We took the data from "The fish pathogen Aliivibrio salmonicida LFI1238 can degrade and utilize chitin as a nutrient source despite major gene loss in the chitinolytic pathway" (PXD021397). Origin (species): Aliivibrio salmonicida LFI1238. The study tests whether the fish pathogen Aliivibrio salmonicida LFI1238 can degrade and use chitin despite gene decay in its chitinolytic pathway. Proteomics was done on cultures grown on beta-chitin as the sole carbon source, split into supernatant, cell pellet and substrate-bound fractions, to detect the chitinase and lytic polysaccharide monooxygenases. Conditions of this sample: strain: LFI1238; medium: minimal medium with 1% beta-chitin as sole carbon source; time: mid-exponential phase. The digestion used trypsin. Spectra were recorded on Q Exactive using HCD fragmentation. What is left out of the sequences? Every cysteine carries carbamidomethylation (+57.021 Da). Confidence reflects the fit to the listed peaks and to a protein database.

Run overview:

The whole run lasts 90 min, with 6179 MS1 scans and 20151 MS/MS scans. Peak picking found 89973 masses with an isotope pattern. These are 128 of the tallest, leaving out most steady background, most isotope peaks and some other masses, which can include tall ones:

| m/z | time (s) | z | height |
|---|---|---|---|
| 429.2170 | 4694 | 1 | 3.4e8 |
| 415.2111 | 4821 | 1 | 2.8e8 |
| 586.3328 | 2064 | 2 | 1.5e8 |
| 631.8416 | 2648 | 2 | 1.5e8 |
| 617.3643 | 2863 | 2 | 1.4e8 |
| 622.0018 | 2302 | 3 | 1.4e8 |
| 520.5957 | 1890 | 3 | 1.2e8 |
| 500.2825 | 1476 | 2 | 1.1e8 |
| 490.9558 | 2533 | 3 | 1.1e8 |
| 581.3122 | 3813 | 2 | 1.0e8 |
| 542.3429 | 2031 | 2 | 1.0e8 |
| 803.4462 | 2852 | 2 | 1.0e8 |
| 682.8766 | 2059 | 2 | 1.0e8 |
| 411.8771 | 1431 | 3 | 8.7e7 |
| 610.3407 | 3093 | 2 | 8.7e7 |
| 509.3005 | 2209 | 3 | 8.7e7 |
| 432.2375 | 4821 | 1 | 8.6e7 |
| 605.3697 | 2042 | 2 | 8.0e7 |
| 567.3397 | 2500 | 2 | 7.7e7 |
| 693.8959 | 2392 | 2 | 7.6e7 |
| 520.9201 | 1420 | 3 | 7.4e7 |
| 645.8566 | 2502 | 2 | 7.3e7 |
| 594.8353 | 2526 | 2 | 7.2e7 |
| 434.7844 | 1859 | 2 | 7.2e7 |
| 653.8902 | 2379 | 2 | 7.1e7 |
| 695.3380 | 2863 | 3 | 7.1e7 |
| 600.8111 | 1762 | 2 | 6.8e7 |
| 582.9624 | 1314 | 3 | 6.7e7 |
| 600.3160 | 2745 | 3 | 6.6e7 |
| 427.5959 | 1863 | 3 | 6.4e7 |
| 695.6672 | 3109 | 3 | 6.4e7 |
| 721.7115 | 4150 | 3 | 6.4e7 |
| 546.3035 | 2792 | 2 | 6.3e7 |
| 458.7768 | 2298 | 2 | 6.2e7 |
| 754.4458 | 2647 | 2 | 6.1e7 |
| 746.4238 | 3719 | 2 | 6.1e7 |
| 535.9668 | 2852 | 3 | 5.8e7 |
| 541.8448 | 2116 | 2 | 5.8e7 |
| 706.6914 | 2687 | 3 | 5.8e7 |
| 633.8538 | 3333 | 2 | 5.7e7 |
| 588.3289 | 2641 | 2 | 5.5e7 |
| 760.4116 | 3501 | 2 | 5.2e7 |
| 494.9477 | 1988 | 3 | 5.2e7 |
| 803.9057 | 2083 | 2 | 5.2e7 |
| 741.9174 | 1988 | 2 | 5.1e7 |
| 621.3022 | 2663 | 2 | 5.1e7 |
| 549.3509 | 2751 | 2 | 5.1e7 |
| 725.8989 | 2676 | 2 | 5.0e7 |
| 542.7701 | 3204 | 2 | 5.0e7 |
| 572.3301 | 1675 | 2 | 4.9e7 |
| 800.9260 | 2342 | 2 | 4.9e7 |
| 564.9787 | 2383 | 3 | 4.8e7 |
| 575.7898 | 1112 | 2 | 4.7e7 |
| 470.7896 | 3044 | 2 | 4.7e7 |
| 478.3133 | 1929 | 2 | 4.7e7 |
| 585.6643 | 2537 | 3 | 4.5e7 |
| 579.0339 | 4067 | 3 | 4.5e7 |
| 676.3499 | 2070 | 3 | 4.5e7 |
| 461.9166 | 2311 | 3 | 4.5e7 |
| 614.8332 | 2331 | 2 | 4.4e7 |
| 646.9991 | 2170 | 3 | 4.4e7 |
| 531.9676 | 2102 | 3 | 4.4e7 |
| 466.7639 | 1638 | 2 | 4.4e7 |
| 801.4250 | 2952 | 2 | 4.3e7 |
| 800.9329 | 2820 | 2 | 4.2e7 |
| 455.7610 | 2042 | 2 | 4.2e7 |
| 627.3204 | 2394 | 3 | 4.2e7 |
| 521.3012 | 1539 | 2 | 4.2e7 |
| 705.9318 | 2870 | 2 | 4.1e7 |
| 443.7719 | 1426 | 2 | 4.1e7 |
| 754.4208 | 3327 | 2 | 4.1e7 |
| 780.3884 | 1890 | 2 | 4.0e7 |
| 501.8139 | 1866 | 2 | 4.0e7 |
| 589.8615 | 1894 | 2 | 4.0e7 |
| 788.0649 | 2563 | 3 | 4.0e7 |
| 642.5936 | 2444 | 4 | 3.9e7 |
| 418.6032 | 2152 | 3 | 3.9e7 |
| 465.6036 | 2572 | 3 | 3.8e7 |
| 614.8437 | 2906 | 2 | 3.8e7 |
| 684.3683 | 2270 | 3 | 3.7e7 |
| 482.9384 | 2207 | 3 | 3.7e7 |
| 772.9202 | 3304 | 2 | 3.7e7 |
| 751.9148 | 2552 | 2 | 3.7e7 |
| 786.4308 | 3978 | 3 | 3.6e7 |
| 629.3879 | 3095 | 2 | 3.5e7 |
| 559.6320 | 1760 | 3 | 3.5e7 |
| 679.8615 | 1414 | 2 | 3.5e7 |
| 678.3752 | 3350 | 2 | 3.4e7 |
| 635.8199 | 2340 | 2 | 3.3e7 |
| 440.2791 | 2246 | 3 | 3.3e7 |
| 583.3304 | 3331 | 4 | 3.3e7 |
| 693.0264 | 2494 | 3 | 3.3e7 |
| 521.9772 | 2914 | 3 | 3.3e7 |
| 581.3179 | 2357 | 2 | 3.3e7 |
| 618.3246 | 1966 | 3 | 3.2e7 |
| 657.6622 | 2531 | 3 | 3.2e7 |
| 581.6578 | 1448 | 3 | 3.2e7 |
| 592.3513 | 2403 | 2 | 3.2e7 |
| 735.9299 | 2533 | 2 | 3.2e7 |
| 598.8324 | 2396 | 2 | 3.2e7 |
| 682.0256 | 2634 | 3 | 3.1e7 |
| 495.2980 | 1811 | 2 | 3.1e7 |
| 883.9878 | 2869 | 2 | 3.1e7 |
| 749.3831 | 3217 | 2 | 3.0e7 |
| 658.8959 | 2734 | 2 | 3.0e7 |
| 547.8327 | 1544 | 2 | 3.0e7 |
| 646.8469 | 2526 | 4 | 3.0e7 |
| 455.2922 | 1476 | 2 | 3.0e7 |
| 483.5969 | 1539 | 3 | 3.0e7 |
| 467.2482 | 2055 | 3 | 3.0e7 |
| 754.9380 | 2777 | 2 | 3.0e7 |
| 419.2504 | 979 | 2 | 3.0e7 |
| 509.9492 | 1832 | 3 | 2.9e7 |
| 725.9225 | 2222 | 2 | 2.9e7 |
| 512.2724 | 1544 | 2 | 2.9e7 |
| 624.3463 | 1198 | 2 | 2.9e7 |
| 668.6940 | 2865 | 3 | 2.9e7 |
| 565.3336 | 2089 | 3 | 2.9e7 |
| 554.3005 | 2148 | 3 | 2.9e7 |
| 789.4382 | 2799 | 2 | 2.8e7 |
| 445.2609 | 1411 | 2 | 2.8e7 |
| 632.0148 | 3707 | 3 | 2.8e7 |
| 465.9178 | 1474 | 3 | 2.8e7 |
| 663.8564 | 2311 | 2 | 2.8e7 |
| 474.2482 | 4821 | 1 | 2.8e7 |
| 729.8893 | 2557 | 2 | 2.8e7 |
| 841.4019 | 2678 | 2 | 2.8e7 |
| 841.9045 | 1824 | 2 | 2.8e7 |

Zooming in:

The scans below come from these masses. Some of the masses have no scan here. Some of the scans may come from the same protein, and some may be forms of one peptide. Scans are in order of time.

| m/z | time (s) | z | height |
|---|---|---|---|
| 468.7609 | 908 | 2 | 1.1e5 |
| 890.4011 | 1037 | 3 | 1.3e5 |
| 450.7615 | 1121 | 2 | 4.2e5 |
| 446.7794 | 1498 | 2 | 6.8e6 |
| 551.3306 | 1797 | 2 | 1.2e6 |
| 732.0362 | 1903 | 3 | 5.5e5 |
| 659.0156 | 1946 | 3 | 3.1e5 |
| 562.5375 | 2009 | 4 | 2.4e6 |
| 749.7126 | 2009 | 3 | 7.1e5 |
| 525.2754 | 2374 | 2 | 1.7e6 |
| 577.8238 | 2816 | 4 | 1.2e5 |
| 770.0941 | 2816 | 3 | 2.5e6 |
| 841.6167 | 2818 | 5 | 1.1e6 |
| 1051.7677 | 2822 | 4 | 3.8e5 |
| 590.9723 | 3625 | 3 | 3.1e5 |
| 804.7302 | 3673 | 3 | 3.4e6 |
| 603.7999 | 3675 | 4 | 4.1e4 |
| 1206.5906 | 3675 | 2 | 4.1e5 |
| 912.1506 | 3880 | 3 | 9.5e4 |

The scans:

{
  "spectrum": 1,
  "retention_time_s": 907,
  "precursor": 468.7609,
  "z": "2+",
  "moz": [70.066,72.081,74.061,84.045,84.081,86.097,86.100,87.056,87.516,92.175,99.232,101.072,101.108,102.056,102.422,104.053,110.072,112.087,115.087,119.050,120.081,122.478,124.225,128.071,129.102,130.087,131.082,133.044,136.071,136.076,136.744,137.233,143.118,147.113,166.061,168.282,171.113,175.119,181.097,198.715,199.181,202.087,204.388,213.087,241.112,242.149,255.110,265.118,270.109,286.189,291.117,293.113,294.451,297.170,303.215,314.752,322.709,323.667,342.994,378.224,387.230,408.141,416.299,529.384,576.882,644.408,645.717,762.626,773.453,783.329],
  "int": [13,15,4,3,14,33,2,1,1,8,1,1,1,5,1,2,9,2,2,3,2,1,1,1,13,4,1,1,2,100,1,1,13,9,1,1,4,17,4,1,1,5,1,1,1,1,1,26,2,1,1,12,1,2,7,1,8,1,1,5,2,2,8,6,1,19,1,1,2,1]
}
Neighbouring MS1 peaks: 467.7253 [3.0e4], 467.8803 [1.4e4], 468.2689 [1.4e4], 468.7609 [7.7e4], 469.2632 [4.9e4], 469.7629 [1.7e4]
Leading candidate: YQ[+0.9840]DLIKR, confident
Peak annotations: 84.081 (K-NH3 immonium); 86.097 (L/I immonium); 101.108 (K immonium); 112.087 (R-NH3 immonium); 136.076 (Y immonium); 175.119 (y1); 265.118 (a2); 286.189 (y2-NH3); 293.113 (b2); 303.215 (y2); 322.709 (y5++); 378.224 (y6-H2O++); 387.230 (y6++); 408.141 (b3); 416.299 (y3); 529.384 (y4); 644.408 (y5); 773.453 (y6)

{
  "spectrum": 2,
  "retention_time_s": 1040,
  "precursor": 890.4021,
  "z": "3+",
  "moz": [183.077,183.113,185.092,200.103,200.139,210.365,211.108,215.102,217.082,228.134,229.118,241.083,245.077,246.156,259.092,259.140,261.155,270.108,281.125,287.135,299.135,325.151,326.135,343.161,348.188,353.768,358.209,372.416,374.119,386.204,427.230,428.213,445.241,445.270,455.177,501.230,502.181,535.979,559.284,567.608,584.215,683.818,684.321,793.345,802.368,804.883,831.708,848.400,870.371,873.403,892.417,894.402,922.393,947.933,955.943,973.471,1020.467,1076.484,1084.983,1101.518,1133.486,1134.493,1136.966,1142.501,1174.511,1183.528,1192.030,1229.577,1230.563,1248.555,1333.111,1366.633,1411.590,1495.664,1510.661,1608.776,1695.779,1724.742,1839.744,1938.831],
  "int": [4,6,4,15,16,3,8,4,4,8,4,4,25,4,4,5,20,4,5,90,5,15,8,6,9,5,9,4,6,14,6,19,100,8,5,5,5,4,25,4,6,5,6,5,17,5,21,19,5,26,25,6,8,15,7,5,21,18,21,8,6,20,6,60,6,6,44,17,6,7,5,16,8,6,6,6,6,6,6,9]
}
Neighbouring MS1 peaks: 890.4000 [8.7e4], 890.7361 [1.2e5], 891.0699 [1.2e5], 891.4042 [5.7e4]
Leading candidate: SAQVDEEQSSLEHQEVANENPSNK, confident
Peak annotations: 185.092 (internal PS); 200.103 (internal AQ); 200.139 (internal QV-CO); 211.108 (internal EV-H2O); 215.102 (internal VD); 217.082 (internal DE-CO); 228.134 (internal QV); 229.118 (internal EV); 241.083 (internal EE-H2O); 245.077 (internal DE); 259.092 (internal EE); 259.140 (a3); 261.155 (y2); 270.108 (b3-NH3); 281.125 (internal NPS-H2O); 287.135 (b3); 299.135 (internal NPS); 343.161 (internal QVD); 348.188 (y3); 358.209 (a4); 374.119 (internal DEE); 386.204 (b4); 427.230 (y4-H2O); 428.213 (y4-NH3); 445.241 (y4); 501.230 (b5); 502.181 (internal DEEQ); 559.284 (y5); 683.818 (y12++); 684.321 (y12++ isotope); 802.368 (y7); 804.883 (y14++); 848.400 (y15++); 873.403 (y8); 955.943 (y17++); 1020.467 (y18++); 1076.484 (y19-NH3++); 1084.983 (y19++); 1101.518 (y10); 1133.486 (y20-H2O++); 1142.501 (y20++); 1174.511 (b11); 1183.528 (y21-NH3++); 1192.030 (y21++); 1229.577 (y11); 1366.633 (y12); 1495.664 (y13); 1608.776 (y14); 1695.779 (y15)

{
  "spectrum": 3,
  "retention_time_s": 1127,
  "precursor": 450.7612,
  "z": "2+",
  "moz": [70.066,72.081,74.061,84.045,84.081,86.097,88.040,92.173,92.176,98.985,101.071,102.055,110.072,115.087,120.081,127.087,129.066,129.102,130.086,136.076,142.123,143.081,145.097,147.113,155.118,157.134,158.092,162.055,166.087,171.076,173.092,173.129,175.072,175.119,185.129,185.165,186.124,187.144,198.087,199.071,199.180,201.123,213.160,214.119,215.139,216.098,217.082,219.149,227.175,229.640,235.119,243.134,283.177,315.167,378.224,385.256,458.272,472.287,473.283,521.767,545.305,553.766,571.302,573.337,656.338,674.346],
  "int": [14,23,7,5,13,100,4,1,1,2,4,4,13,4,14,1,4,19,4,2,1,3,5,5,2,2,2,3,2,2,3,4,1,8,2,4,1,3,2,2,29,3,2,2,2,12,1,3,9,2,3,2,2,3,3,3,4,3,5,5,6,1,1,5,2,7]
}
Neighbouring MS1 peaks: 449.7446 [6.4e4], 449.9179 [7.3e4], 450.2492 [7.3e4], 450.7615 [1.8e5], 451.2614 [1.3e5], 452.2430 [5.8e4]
Leading candidate: LLESPVSR, fairly confident
Peak annotations: 70.066 (P immonium); 72.081 (V immonium); 84.045 (E-H2O immonium); 86.097 (L/I immonium); 102.055 (E immonium); 158.092 (y1-NH3); 175.119 (y1); 199.071 (internal ES-H2O); 199.180 (a2); 215.139 (internal LE-CO); 217.082 (internal ES); 227.175 (b2); 229.640 (y4++); 243.134 (internal LE); 458.272 (y4); 545.305 (y5); 656.338 (y6-H2O); 674.346 (y6)

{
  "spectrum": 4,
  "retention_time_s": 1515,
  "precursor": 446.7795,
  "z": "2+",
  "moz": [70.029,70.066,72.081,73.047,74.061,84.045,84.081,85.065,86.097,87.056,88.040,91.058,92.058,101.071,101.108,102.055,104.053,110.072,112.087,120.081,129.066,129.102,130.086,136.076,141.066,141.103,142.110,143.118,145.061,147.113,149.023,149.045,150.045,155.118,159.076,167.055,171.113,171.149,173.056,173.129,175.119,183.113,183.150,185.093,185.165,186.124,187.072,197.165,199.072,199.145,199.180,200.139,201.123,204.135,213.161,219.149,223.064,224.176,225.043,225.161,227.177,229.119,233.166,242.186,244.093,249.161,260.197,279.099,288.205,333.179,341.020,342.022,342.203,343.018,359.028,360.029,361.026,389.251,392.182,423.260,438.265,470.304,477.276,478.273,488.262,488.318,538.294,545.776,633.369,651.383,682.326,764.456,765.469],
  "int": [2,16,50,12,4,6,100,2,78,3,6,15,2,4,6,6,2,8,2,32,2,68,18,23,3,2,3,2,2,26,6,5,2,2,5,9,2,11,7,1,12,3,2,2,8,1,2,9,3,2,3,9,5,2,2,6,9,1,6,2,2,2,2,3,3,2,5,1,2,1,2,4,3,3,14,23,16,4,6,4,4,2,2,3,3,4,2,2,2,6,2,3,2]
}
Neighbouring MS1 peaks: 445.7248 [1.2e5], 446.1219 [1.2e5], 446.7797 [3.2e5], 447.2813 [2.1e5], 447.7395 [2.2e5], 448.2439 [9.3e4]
Leading candidate: KLLDYLK, fairly confident; else KILDYLK, doubtful
I/L variants: identical fragment masses.
Peak annotations, taking the likeliest candidate: 84.081 (K-NH3 immonium); 86.097 (L/I immonium); 88.040 (D immonium); 101.108 (a1); 129.102 (y1-H2O); 130.086 (y1-NH3); 136.076 (Y immonium); 147.113 (y1); 224.176 (b2-H2O); 225.161 (b2-NH3); 242.186 (b2); 260.197 (y2); 342.203 (internal LLD); 392.182 (internal LDY); 423.260 (y3); 438.265 (precursor-NH3++); 470.304 (b4); 538.294 (y4); 633.369 (b5); 764.456 (y6)

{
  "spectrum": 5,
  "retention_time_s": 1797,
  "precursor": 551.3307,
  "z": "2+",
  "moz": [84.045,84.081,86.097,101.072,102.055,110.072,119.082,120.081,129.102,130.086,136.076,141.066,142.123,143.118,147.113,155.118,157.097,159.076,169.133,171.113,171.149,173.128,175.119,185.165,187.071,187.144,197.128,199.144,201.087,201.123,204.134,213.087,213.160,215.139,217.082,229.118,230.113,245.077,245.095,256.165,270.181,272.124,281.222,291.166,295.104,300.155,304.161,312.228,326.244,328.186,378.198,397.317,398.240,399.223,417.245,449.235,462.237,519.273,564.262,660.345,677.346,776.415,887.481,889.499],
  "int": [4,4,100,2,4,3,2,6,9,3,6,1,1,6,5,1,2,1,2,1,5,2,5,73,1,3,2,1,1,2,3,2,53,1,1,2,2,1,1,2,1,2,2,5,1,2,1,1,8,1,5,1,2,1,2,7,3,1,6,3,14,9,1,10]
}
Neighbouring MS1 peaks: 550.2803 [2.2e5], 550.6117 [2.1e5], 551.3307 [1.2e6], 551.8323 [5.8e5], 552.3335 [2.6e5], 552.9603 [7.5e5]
Leading candidate: IVIVLDASSGK, confident
Peak annotations: 84.081 (K-NH3 immonium); 86.097 (L/I immonium); 129.102 (y1-H2O); 130.086 (y1-NH3); 141.066 (internal AS-H2O); 147.113 (y1); 159.076 (internal AS); 185.165 (a2); 187.071 (internal DA); 201.123 (internal LD-CO); 204.134 (y2); 213.160 (b2); 229.118 (internal LD); 291.166 (y3); 300.155 (internal LDA); 312.228 (internal VIV); 326.244 (b3); 328.186 (internal VLD); 378.198 (y4); 399.223 (internal VLDA); 449.235 (y5); 564.262 (y6); 677.346 (y7); 776.415 (y8); 889.499 (y9)

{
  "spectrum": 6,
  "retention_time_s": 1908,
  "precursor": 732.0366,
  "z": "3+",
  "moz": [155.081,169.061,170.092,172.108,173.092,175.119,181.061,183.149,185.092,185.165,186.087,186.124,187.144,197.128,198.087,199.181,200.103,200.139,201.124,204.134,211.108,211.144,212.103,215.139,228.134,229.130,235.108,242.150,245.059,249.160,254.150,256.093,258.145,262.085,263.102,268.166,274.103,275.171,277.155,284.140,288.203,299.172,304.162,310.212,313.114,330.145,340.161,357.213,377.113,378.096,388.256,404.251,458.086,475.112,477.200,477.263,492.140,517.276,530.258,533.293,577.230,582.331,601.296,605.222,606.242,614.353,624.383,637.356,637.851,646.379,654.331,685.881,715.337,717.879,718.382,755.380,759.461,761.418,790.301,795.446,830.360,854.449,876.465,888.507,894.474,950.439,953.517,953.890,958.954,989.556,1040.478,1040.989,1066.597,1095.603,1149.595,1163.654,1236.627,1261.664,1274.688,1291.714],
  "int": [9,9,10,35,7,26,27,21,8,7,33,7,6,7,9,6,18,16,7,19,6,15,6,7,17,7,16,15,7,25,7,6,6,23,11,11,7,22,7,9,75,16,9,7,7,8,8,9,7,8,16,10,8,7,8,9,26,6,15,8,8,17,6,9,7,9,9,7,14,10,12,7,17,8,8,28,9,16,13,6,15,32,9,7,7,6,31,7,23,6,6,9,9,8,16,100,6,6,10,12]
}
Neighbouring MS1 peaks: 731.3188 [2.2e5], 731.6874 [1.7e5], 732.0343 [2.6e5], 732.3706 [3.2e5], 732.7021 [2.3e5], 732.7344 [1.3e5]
Leading candidate: NM[+15.9949]DDIGQIQPIVVTHNDIR, confident
Peak annotations: 175.119 (y1); 198.087 (b2-CH4SO); 245.059 (b2-NH3); 262.085 (b2); 288.203 (y2); 299.172 (internal IGQ); 310.212 (internal PIV); 313.114 (b3-CH4SO); 377.113 (b3); 378.096 (internal M[+15.9949]DD); 475.112 (b4-NH3); 477.263 (y8++); 492.140 (b4); 517.276 (y4); 577.230 (a5); 582.331 (y10++); 605.222 (b5); 637.356 (y11-H2O++); 637.851 (y11-NH3++); 654.331 (y5); 755.380 (y6); 790.301 (b7); 795.446 (y14++); 854.449 (y7); 953.517 (y8); 1066.597 (y9); 1163.654 (y10); 1274.688 (y11-NH3); 1291.714 (y11)

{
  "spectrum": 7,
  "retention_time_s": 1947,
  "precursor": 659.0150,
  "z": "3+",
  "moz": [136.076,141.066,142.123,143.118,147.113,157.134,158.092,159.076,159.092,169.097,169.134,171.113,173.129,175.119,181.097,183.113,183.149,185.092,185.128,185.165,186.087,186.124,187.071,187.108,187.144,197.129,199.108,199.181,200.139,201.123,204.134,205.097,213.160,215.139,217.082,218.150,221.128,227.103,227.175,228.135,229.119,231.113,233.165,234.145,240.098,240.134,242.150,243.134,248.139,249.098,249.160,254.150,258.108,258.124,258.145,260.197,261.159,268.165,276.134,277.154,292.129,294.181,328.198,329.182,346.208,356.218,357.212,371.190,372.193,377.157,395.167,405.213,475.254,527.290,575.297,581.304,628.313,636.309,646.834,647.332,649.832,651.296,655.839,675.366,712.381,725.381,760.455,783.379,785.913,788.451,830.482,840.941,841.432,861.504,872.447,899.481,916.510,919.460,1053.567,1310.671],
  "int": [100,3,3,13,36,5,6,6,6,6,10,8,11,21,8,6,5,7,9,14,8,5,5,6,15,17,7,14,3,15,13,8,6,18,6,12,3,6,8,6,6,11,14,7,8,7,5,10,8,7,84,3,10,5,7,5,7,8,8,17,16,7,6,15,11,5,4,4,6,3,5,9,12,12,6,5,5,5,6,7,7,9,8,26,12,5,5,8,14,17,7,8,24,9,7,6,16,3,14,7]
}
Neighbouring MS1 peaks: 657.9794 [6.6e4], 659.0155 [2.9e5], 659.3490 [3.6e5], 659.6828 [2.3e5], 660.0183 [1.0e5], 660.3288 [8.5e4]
Leading candidate: LYQFIEQHQISLEQAK, confident
Peak annotations: 136.076 (Y immonium); 147.113 (y1); 200.139 (y2-H2O); 201.123 (y2-NH3); 215.139 (internal IE-CO); 218.150 (y2); 233.165 (internal FI-CO); 240.098 (internal EQ-H2O); 242.150 (internal QI); 243.134 (internal IE); 248.139 (internal QF-CO); 249.160 (a2); 258.108 (internal EQ); 261.159 (internal FI); 276.134 (internal QF); 277.154 (b2); 292.129 (internal YQ); 328.198 (y3-H2O); 329.182 (y3-NH3); 346.208 (y3); 371.190 (internal IEQ); 377.157 (internal EQH-H2O); 395.167 (internal EQH); 405.213 (b3); 475.254 (y4); 527.290 (y9++); 646.834 (y11-H2O++); 647.332 (y11-NH3++); 655.839 (y11++); 675.366 (y6); 712.381 (y12++); 785.913 (y13++); 788.451 (y7); 840.941 (y14-H2O++); 841.432 (y14-NH3++); 899.481 (y8-NH3); 916.510 (y8); 1053.567 (y9); 1310.671 (y11)

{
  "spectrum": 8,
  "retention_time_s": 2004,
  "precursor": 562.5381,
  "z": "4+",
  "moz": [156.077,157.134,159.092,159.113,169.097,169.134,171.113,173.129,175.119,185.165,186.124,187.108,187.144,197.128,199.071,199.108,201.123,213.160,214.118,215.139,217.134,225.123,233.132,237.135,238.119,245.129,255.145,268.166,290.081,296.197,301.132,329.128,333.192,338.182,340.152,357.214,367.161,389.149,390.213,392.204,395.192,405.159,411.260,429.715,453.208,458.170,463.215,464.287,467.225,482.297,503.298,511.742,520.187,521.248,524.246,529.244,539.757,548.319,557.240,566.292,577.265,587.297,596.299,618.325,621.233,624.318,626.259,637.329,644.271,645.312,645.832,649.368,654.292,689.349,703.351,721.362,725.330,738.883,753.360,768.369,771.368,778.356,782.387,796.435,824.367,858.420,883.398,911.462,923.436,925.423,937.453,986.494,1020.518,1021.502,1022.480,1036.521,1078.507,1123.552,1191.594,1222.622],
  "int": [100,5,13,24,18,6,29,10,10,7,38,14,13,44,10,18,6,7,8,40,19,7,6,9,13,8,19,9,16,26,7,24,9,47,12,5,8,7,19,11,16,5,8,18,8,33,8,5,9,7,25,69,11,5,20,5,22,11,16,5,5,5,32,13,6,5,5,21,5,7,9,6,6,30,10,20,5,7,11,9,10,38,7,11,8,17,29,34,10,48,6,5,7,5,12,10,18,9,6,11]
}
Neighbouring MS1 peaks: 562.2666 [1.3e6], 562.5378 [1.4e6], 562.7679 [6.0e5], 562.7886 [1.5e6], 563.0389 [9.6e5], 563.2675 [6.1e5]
Leading candidate: LTVPACEVSVIGYHSLEHVH, confident
Peak annotations: 156.077 (y1); 187.144 (a2); 197.128 (b2-H2O); 215.139 (b2); 237.135 (y2-H2O); 255.145 (y2); 268.166 (internal VPA); 296.197 (b3-H2O); 329.128 (internal PAC); 338.182 (internal HSL); 357.214 (internal SVIG); 389.149 (internal CEV); 392.204 (y3); 411.260 (b4); 429.715 (y7++); 458.170 (internal PACE); 464.287 (b5-H2O); 467.225 (internal HSLE); 482.297 (b5); 521.248 (y4); 539.757 (y9++); 557.240 (internal PACEV); 587.297 (y10-H2O++); 596.299 (y10++); 624.318 (b6-H2O); 644.271 (internal PACEVS); 645.312 (y17+++); 645.832 (y11++); 689.349 (y12++); 703.351 (y6-H2O); 721.362 (y6); 738.883 (y13++); 753.360 (b7-H2O); 771.368 (b7); 858.420 (y7); 1078.507 (y9); 1191.594 (y10)

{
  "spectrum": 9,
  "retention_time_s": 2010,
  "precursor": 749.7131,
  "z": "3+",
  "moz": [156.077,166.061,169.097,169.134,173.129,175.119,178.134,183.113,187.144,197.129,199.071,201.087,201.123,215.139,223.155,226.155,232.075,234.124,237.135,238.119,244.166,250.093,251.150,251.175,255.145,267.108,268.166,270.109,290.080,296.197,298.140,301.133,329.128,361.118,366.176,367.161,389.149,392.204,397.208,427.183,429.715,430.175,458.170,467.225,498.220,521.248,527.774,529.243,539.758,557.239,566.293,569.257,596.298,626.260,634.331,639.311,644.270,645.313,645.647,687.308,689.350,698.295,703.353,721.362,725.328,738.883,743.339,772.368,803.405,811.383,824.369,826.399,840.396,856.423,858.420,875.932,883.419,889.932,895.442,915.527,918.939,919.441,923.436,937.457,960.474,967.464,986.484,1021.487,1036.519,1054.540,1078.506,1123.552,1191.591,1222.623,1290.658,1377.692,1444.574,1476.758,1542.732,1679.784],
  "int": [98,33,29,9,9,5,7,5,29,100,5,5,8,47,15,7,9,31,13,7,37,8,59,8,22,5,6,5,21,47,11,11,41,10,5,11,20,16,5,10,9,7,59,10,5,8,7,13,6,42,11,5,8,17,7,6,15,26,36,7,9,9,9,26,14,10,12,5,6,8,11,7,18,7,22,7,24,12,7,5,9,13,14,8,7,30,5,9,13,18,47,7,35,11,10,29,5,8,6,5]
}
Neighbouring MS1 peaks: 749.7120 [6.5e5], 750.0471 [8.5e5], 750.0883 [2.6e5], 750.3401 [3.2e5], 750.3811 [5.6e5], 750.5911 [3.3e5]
The same neutral mass as scan 8, in a different charge state and at about the same time. Shared peaks include that scan's y7++, y9, y9++, y10, y10++, y12++, y13++ and y17+++.
Leading candidate: LTVPACEVSVIGYHSLEHVH, confident
Peak annotations: 156.077 (y1); 169.097 (internal PA); 173.129 (internal TV-CO); 183.113 (internal TV-H2O); 187.144 (a2); 197.129 (b2-H2O); 201.123 (internal TV); 215.139 (b2); 232.075 (internal AC); 237.135 (y2-H2O); 255.145 (y2); 267.108 (internal EH); 268.166 (internal VPA); 290.080 (internal CE); 296.197 (b3-H2O); 329.128 (internal PAC); 361.118 (internal ACE); 366.176 (internal EHV); 389.149 (internal CEV); 392.204 (y3); 429.715 (y7++); 458.170 (internal PACE); 467.225 (internal HSLE); 521.248 (y4); 539.758 (y9++); 557.239 (internal PACEV); 596.298 (y10++); 634.331 (y5); 644.270 (internal PACEVS); 645.313 (y17+++); 645.647 (y17+++ isotope); 689.350 (y12++); 703.353 (y6-H2O); 721.362 (y6); 738.883 (y13++); 803.405 (y14++); 858.420 (y7); 883.419 (y15++); 918.939 (y16++); 919.441 (y16++ isotope); 967.464 (y17++); 1021.487 (y8); 1078.506 (y9); 1191.591 (y10); 1290.658 (y11); 1377.692 (y12); 1476.758 (y13)

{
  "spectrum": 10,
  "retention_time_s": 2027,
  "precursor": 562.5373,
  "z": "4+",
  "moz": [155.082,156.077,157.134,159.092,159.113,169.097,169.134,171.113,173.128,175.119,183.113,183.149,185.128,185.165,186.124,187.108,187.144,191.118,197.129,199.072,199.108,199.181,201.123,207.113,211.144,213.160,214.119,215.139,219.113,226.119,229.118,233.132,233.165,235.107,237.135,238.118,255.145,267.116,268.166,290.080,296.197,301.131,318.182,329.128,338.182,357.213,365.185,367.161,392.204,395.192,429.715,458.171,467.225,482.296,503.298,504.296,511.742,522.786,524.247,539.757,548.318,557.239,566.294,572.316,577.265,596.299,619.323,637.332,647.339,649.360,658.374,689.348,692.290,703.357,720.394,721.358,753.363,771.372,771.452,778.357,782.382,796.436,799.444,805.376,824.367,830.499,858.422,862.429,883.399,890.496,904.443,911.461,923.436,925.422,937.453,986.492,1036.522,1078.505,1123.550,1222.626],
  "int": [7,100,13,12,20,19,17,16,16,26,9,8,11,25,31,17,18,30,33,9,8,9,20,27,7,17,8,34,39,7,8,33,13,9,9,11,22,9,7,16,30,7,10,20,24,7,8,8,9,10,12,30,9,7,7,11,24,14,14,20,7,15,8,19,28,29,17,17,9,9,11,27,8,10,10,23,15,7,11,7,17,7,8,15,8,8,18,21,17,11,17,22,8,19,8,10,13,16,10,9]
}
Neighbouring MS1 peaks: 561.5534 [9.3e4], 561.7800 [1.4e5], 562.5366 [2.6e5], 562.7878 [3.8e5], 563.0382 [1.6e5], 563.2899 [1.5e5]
Same neutral mass as scan 9, in a different charge state and at about the same time. Recurring here: scan 9's y3, y6, y7, y7++, y9, y9++, y10++ and y12++.
Leading candidate: LTVPACEVSVIGYHSLEHVH, confident
Peak annotations: 156.077 (y1); 187.144 (a2); 197.129 (b2-H2O); 215.139 (b2); 237.135 (y2-H2O); 255.145 (y2); 268.166 (internal VPA); 296.197 (b3-H2O); 329.128 (internal PAC); 338.182 (internal HSL); 357.213 (internal SVIG); 392.204 (y3); 429.715 (y7++); 458.171 (internal PACE); 467.225 (internal HSLE); 482.296 (b5); 539.757 (y9++); 557.239 (internal PACEV); 596.299 (y10++); 689.348 (y12++); 703.357 (y6-H2O); 721.358 (y6); 753.363 (b7-H2O); 771.372 (b7); 858.422 (y7); 1078.505 (y9)

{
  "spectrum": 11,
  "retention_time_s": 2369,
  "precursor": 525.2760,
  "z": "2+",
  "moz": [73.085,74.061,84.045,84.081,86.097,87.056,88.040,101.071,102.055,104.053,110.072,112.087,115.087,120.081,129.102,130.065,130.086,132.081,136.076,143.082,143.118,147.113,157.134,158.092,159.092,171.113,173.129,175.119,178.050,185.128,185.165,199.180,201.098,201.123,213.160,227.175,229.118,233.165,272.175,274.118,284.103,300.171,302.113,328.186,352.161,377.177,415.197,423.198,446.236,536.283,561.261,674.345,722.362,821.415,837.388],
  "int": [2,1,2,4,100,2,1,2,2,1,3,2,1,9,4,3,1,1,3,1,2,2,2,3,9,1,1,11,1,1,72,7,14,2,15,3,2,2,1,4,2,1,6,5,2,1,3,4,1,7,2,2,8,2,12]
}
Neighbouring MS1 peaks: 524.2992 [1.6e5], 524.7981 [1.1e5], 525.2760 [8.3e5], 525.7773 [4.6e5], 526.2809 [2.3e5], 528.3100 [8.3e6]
Leading candidate: no confident match

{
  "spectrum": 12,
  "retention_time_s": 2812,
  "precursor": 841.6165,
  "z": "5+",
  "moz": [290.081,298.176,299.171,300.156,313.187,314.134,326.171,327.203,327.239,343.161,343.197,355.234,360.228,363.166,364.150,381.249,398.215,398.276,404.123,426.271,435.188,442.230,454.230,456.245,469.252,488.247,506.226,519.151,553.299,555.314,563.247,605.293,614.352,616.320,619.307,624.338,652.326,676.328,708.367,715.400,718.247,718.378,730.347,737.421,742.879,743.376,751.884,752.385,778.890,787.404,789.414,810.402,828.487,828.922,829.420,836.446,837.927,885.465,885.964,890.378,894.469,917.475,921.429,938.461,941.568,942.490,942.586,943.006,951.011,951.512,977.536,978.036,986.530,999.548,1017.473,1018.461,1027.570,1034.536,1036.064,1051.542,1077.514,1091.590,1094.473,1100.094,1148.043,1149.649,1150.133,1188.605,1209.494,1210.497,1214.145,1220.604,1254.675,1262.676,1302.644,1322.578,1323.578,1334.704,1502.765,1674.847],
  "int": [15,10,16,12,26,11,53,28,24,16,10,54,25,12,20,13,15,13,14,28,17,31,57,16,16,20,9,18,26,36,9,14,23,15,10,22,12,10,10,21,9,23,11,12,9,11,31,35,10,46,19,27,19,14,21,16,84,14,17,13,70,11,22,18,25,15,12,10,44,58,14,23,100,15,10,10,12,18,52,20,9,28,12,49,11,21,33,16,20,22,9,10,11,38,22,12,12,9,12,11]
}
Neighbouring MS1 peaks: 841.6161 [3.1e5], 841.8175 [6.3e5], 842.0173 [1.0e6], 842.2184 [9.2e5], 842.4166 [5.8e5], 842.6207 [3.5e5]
Leading candidate: AAIVAEYAQCENDTGSPEVQVALLTASINHLQGHFANHK, confident
Peak annotations: 290.081 (internal CE); 299.171 (internal QVA); 300.156 (internal VAE); 314.134 (internal SPE); 326.171 (internal PEV); 327.203 (internal VQV); 327.239 (a4); 343.161 (internal TGSP); 355.234 (b4); 363.166 (internal YAQ); 364.150 (internal AEY); 398.215 (y3); 398.276 (a5); 404.123 (internal CEN); 426.271 (b5); 435.188 (internal AEYA); 454.230 (internal PEVQ); 456.245 (internal EVQV); 469.252 (y4); 519.151 (internal CEND); 553.299 (internal PEVQV); 555.314 (b6); 616.320 (y5); 624.338 (internal PEVQVA); 708.367 (y12++); 718.378 (b7); 742.879 (y13-H2O++); 743.376 (y13-NH3++); 751.884 (y13++); 752.385 (y13++ isotope); 778.890 (y14-NH3++); 787.404 (y14++); 789.414 (b8); 810.402 (y7); 828.922 (y15-H2O++); 829.420 (y15-NH3++); 837.927 (y15++); 885.465 (y16-H2O++); 885.964 (y16-NH3++); 894.469 (y16++); 917.475 (b9); 921.429 (y8-NH3); 938.461 (y8); 942.490 (y17-NH3++); 951.011 (y17++); 951.512 (y17++ isotope); 986.530 (y18++); 1036.064 (y19++); 1051.542 (y9); 1077.514 (b10); 1091.590 (y20-NH3++); 1100.094 (y20++); 1188.605 (y10); 1214.145 (y22++); 1262.676 (y23++); 1302.644 (y11); 1334.704 (y25++); 1502.765 (y13); 1674.847 (y15)
Likely interfering peptide: KSELSNINIIDEQVLITPQELK, charge 3, m/z 842.13; its peaks: 614.352 (y5); 715.400 (y6); 828.487 (y7); 941.568 (y8); 999.548 (b9)

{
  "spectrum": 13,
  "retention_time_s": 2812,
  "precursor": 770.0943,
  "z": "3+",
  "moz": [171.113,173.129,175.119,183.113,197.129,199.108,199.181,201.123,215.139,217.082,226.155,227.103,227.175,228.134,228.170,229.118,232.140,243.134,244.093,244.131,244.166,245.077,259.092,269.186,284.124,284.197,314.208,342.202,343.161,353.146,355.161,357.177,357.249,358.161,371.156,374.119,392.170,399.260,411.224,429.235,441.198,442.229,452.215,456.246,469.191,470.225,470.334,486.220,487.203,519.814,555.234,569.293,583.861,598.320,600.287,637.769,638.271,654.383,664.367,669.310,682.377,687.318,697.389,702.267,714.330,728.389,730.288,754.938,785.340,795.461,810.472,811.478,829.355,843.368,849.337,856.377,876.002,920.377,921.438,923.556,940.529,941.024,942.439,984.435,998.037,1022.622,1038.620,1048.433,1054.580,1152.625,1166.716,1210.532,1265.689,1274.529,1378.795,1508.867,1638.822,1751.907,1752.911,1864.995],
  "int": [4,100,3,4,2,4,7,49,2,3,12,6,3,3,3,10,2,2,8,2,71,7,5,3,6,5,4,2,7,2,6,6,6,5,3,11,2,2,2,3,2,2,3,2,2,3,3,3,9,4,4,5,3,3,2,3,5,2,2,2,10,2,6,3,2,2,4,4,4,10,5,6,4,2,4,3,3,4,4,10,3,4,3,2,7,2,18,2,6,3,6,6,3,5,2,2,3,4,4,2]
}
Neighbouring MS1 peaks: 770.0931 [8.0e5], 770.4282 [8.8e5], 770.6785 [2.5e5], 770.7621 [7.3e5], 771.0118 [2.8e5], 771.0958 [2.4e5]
Leading candidate: SLLDEEINEVKPGESVVLIPK, confident
Peak annotations: 173.129 (a2); 183.113 (b2-H2O); 199.181 (internal LL-CO); 201.123 (b2); 215.139 (internal EI-CO); 217.082 (internal ES); 226.155 (y2-H2O); 227.175 (internal LL); 228.134 (internal IN); 228.170 (internal VK); 229.118 (internal LD); 243.134 (internal EI); 244.093 (internal NE); 244.166 (y2); 245.077 (internal DE); 259.092 (internal EE); 284.124 (internal PGE); 314.208 (b3); 342.202 (internal LLD); 343.161 (internal NEV); 357.177 (internal EIN); 357.249 (y3); 358.161 (internal LDE); 371.156 (internal PGES); 374.119 (internal DEE); 399.260 (internal SVVL); 411.224 (b4-H2O); 429.235 (b4); 456.246 (internal INEV); 470.225 (internal PGESV); 470.334 (y4); 486.220 (internal EEIN); 487.203 (internal LDEE); 519.814 (y10++); 569.293 (internal PGESVV); 583.861 (y11++); 669.310 (b6-H2O); 687.318 (b6); 754.938 (y14++); 811.478 (y15++); 876.002 (y16++); 923.556 (y9-H2O); 940.529 (y17++); 941.024 (y17++ isotope); 998.037 (y18++); 1038.620 (y10); 1054.580 (y19++); 1166.716 (y11); 1508.867 (y14)

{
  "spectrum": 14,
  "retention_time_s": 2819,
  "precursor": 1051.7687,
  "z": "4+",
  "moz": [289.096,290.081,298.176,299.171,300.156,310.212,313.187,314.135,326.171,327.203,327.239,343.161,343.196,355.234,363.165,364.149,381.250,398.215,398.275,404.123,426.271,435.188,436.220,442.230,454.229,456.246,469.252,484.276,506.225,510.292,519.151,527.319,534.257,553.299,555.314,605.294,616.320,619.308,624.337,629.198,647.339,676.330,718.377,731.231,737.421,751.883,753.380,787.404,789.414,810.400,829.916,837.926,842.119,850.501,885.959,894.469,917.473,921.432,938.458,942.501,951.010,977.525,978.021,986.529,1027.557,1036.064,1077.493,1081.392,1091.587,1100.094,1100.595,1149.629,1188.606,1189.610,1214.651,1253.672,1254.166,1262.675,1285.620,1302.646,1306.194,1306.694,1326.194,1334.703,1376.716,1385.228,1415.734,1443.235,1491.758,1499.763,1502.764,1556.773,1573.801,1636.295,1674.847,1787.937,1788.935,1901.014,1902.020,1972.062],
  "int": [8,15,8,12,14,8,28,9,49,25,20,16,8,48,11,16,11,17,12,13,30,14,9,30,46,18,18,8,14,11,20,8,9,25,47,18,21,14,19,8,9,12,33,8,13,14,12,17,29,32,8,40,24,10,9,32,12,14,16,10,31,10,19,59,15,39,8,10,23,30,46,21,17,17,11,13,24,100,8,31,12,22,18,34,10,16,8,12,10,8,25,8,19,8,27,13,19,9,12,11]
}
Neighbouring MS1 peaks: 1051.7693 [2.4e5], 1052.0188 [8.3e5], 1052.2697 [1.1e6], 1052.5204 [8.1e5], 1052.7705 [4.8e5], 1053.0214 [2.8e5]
Same neutral mass as scan 12, in a different charge state and at about the same time. Shared peaks include scan 12's y15++, y16++, y17++, y18++, y19++, y20++, y23++ and y25++.
Leading candidate: AAIVAEYAQCENDTGSPEVQVALLTASINHLQGHFANHK, confident
Peak annotations: 289.096 (internal QC); 290.081 (internal CE); 299.171 (internal QVA); 300.156 (internal VAE); 314.135 (internal SPE); 326.171 (internal PEV); 327.203 (internal VQV); 327.239 (a4); 343.161 (internal TGSP); 355.234 (b4); 363.165 (internal YAQ); 364.149 (internal AEY); 398.215 (y3); 398.275 (a5); 404.123 (internal CEN); 426.271 (b5); 435.188 (internal AEYA); 454.229 (internal PEVQ); 456.246 (internal EVQV); 469.252 (y4); 519.151 (internal CEND); 527.319 (a6); 553.299 (internal PEVQV); 555.314 (b6); 616.320 (y5); 624.337 (internal PEVQVA); 718.377 (b7); 751.883 (y13++); 753.380 (y6); 787.404 (y14++); 789.414 (b8); 810.400 (y7); 837.926 (y15++); 842.119 (y23+++); 885.959 (y16-NH3++); 894.469 (y16++); 917.473 (b9); 921.432 (y8-NH3); 938.458 (y8); 942.501 (y17-NH3++); 951.010 (y17++); 977.525 (y18-H2O++); 978.021 (y18-NH3++); 986.529 (y18++); 1027.557 (y19-NH3++); 1036.064 (y19++); 1091.587 (y20-NH3++); 1100.094 (y20++); 1100.595 (y20++ isotope); 1149.629 (y21++); 1188.606 (y10); 1189.610 (y10 isotope); 1253.672 (y23-H2O++); 1254.166 (y23-NH3++); 1262.675 (y23++); 1285.620 (y11-NH3); 1302.646 (y11); 1306.194 (y24++); 1306.694 (y24++ isotope); 1326.194 (y25-NH3++); 1334.703 (y25++); 1376.716 (y26-NH3++); 1385.228 (y26++); 1415.734 (y12); 1499.763 (y28++); 1502.764 (y13); 1556.773 (y14-NH3); 1573.801 (y14); 1674.847 (y15); 1787.937 (y16); 1788.935 (y16 isotope); 1901.014 (y17); 1902.020 (y17 isotope); 1972.062 (y18)

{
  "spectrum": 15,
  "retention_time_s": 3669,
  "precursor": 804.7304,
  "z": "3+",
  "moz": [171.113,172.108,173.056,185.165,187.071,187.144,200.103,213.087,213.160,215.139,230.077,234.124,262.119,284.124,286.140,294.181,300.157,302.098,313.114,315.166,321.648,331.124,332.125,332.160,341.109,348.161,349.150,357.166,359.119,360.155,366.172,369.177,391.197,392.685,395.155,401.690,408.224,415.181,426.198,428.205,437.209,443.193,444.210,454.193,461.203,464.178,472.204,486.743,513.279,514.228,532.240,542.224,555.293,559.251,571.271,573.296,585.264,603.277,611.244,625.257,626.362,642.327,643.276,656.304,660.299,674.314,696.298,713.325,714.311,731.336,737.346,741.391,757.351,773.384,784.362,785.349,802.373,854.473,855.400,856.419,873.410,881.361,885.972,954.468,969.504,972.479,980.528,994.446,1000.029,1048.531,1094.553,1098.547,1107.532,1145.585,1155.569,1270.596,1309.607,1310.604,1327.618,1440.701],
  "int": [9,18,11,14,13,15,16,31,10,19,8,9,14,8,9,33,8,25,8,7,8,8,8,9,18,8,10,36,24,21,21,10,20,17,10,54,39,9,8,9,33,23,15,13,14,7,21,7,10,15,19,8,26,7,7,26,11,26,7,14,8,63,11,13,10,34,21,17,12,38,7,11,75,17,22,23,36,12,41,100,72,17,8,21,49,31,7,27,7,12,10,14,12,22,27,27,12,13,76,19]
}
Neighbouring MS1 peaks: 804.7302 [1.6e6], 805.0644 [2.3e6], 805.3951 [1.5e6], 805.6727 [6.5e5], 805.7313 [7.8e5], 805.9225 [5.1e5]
Leading candidate: QAPDFTAAAVLGNGEIVDSFNFK picked at isotope +1, fairly confident
Peak annotations: 171.113 (internal AV); 172.108 (a2); 185.165 (internal VL-CO); 187.071 (internal GE); 200.103 (b2); 213.087 (internal PD); 213.160 (internal VL); 234.124 (internal FN-CO); 262.119 (internal FN); 284.124 (internal APD); 294.181 (y2); 300.157 (internal GEI); 315.166 (internal TAAA); 349.150 (internal SFN); 360.155 (internal PDF); 391.197 (y3-NH3); 395.155 (b4-NH3); 408.224 (y3); 461.203 (internal PDFT); 464.178 (internal DSFN); 532.240 (internal PDFTA); 542.224 (b5-NH3); 555.293 (y4); 559.251 (b5); 603.277 (internal PDFTAA); 642.327 (y5); 643.276 (b6-NH3); 660.299 (b6); 713.325 (b7-H2O); 714.311 (b7-NH3); 731.336 (b7); 757.351 (y6); 784.362 (b8-H2O); 785.349 (b8-NH3); 802.373 (b8); 855.400 (b9-H2O); 856.419 (y7); 873.410 (b9); 954.468 (b10-H2O); 969.504 (y8); 972.479 (b10); 1098.547 (y9); 1155.569 (y10); 1309.607 (y12-NH3); 1310.604 (y12-NH3 isotope)
Likely interfering peptide: NPPQGEEELLLDLLENRIPPGVDEAAYVK, charge 4, m/z 805.42; its peaks: 881.361 (b8); 994.446 (b9); 1048.531 (y10); 1107.532 (b10); 1145.585 (y11)

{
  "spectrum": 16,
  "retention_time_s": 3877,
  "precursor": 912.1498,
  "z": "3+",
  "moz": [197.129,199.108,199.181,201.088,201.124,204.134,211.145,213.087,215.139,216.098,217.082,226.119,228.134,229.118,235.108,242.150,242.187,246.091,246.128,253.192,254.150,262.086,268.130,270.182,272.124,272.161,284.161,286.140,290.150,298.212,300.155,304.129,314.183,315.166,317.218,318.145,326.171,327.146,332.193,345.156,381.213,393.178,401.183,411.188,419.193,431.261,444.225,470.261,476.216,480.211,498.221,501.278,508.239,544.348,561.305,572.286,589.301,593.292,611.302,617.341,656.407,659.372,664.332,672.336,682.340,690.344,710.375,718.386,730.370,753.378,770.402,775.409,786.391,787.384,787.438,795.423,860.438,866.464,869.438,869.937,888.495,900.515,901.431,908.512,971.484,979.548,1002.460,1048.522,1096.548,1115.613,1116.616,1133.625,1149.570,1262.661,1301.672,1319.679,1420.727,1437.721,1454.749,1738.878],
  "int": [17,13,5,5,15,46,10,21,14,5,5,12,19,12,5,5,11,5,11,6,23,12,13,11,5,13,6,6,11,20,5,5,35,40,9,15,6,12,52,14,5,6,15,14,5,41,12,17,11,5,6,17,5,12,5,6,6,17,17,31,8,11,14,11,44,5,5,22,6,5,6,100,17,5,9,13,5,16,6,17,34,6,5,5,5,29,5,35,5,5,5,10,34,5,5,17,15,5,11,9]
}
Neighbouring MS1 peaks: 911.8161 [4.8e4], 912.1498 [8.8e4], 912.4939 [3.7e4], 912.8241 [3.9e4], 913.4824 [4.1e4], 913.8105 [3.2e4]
Leading candidate: no reliable match

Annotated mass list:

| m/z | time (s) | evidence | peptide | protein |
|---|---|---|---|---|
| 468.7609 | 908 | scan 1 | YQ[+0.9840]DLIKR | rpsO |
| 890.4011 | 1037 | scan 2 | SAQVDEEQSSLEHQEVANENPSNK | Chromosome partitioning protein ParB (B6EP08) |
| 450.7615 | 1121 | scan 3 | LLESPVSR | Chromosome partitioning protein ParB (B6EP08) |
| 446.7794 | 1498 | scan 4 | KLLDYLK | rpsO |
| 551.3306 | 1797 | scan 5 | IVIVLDASSGK | Chromosome partitioning protein ParB (B6EP08) |
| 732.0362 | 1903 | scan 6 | NM[+15.9949]DDIGQIQPIVVTHNDIR | Chromosome partitioning protein ParB (B6EP08) |
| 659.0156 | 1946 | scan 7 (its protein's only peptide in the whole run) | LYQFIEQHQISLEQAK | hemG (rests on one peptide) |
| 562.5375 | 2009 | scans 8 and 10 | LTVPACEVSVIGYHSLEHVH | Chromosome partitioning protein ParB (B6EP08) |
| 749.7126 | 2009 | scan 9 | LTVPACEVSVIGYHSLEHVH | Chromosome partitioning protein ParB (B6EP08) |
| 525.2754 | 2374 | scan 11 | unlabelled | - |
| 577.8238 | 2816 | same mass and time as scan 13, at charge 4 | SLLDEEINEVKPGESVVLIPK | Chromosome partitioning protein ParB (B6EP08) |
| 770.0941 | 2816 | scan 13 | SLLDEEINEVKPGESVVLIPK | Chromosome partitioning protein ParB (B6EP08) |
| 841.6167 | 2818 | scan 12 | AAIVAEYAQCENDTGSPEVQVALLTASINHLQGHFANHK | rpsO |
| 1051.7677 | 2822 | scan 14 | AAIVAEYAQCENDTGSPEVQVALLTASINHLQGHFANHK | rpsO |
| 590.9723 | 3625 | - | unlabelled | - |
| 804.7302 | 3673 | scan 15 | QAPDFTAAAVLGNGEIVDSFNFK picked at isotope +1 | Thioredoxin peroxidase (B6EK71) |
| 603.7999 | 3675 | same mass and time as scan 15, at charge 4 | QAPDFTAAAVLGNGEIVDSFNFK picked at isotope +1 | Thioredoxin peroxidase (B6EK71) |
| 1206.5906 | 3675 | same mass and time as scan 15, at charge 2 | QAPDFTAAAVLGNGEIVDSFNFK picked at isotope +1 | Thioredoxin peroxidase (B6EK71) |
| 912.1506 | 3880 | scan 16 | unlabelled | - |

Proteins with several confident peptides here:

- Scans 1, 4, 12 and 14: 3 peptides of Small ribosomal subunit protein uS15 (rpsO, B6ENE5). These scans cover residues 9-47, 65-71 and 78-84 of its 89 residues.
- Scans 2, 3, 5, 6, 8, 9, 10 and 13: 6 peptides of Chromosome partitioning protein ParB (VSAL_I0059, B6EP08). These scans cover residues 17-37, 61-79, 205-212, 231-254 and 294-324 of its 324 residues.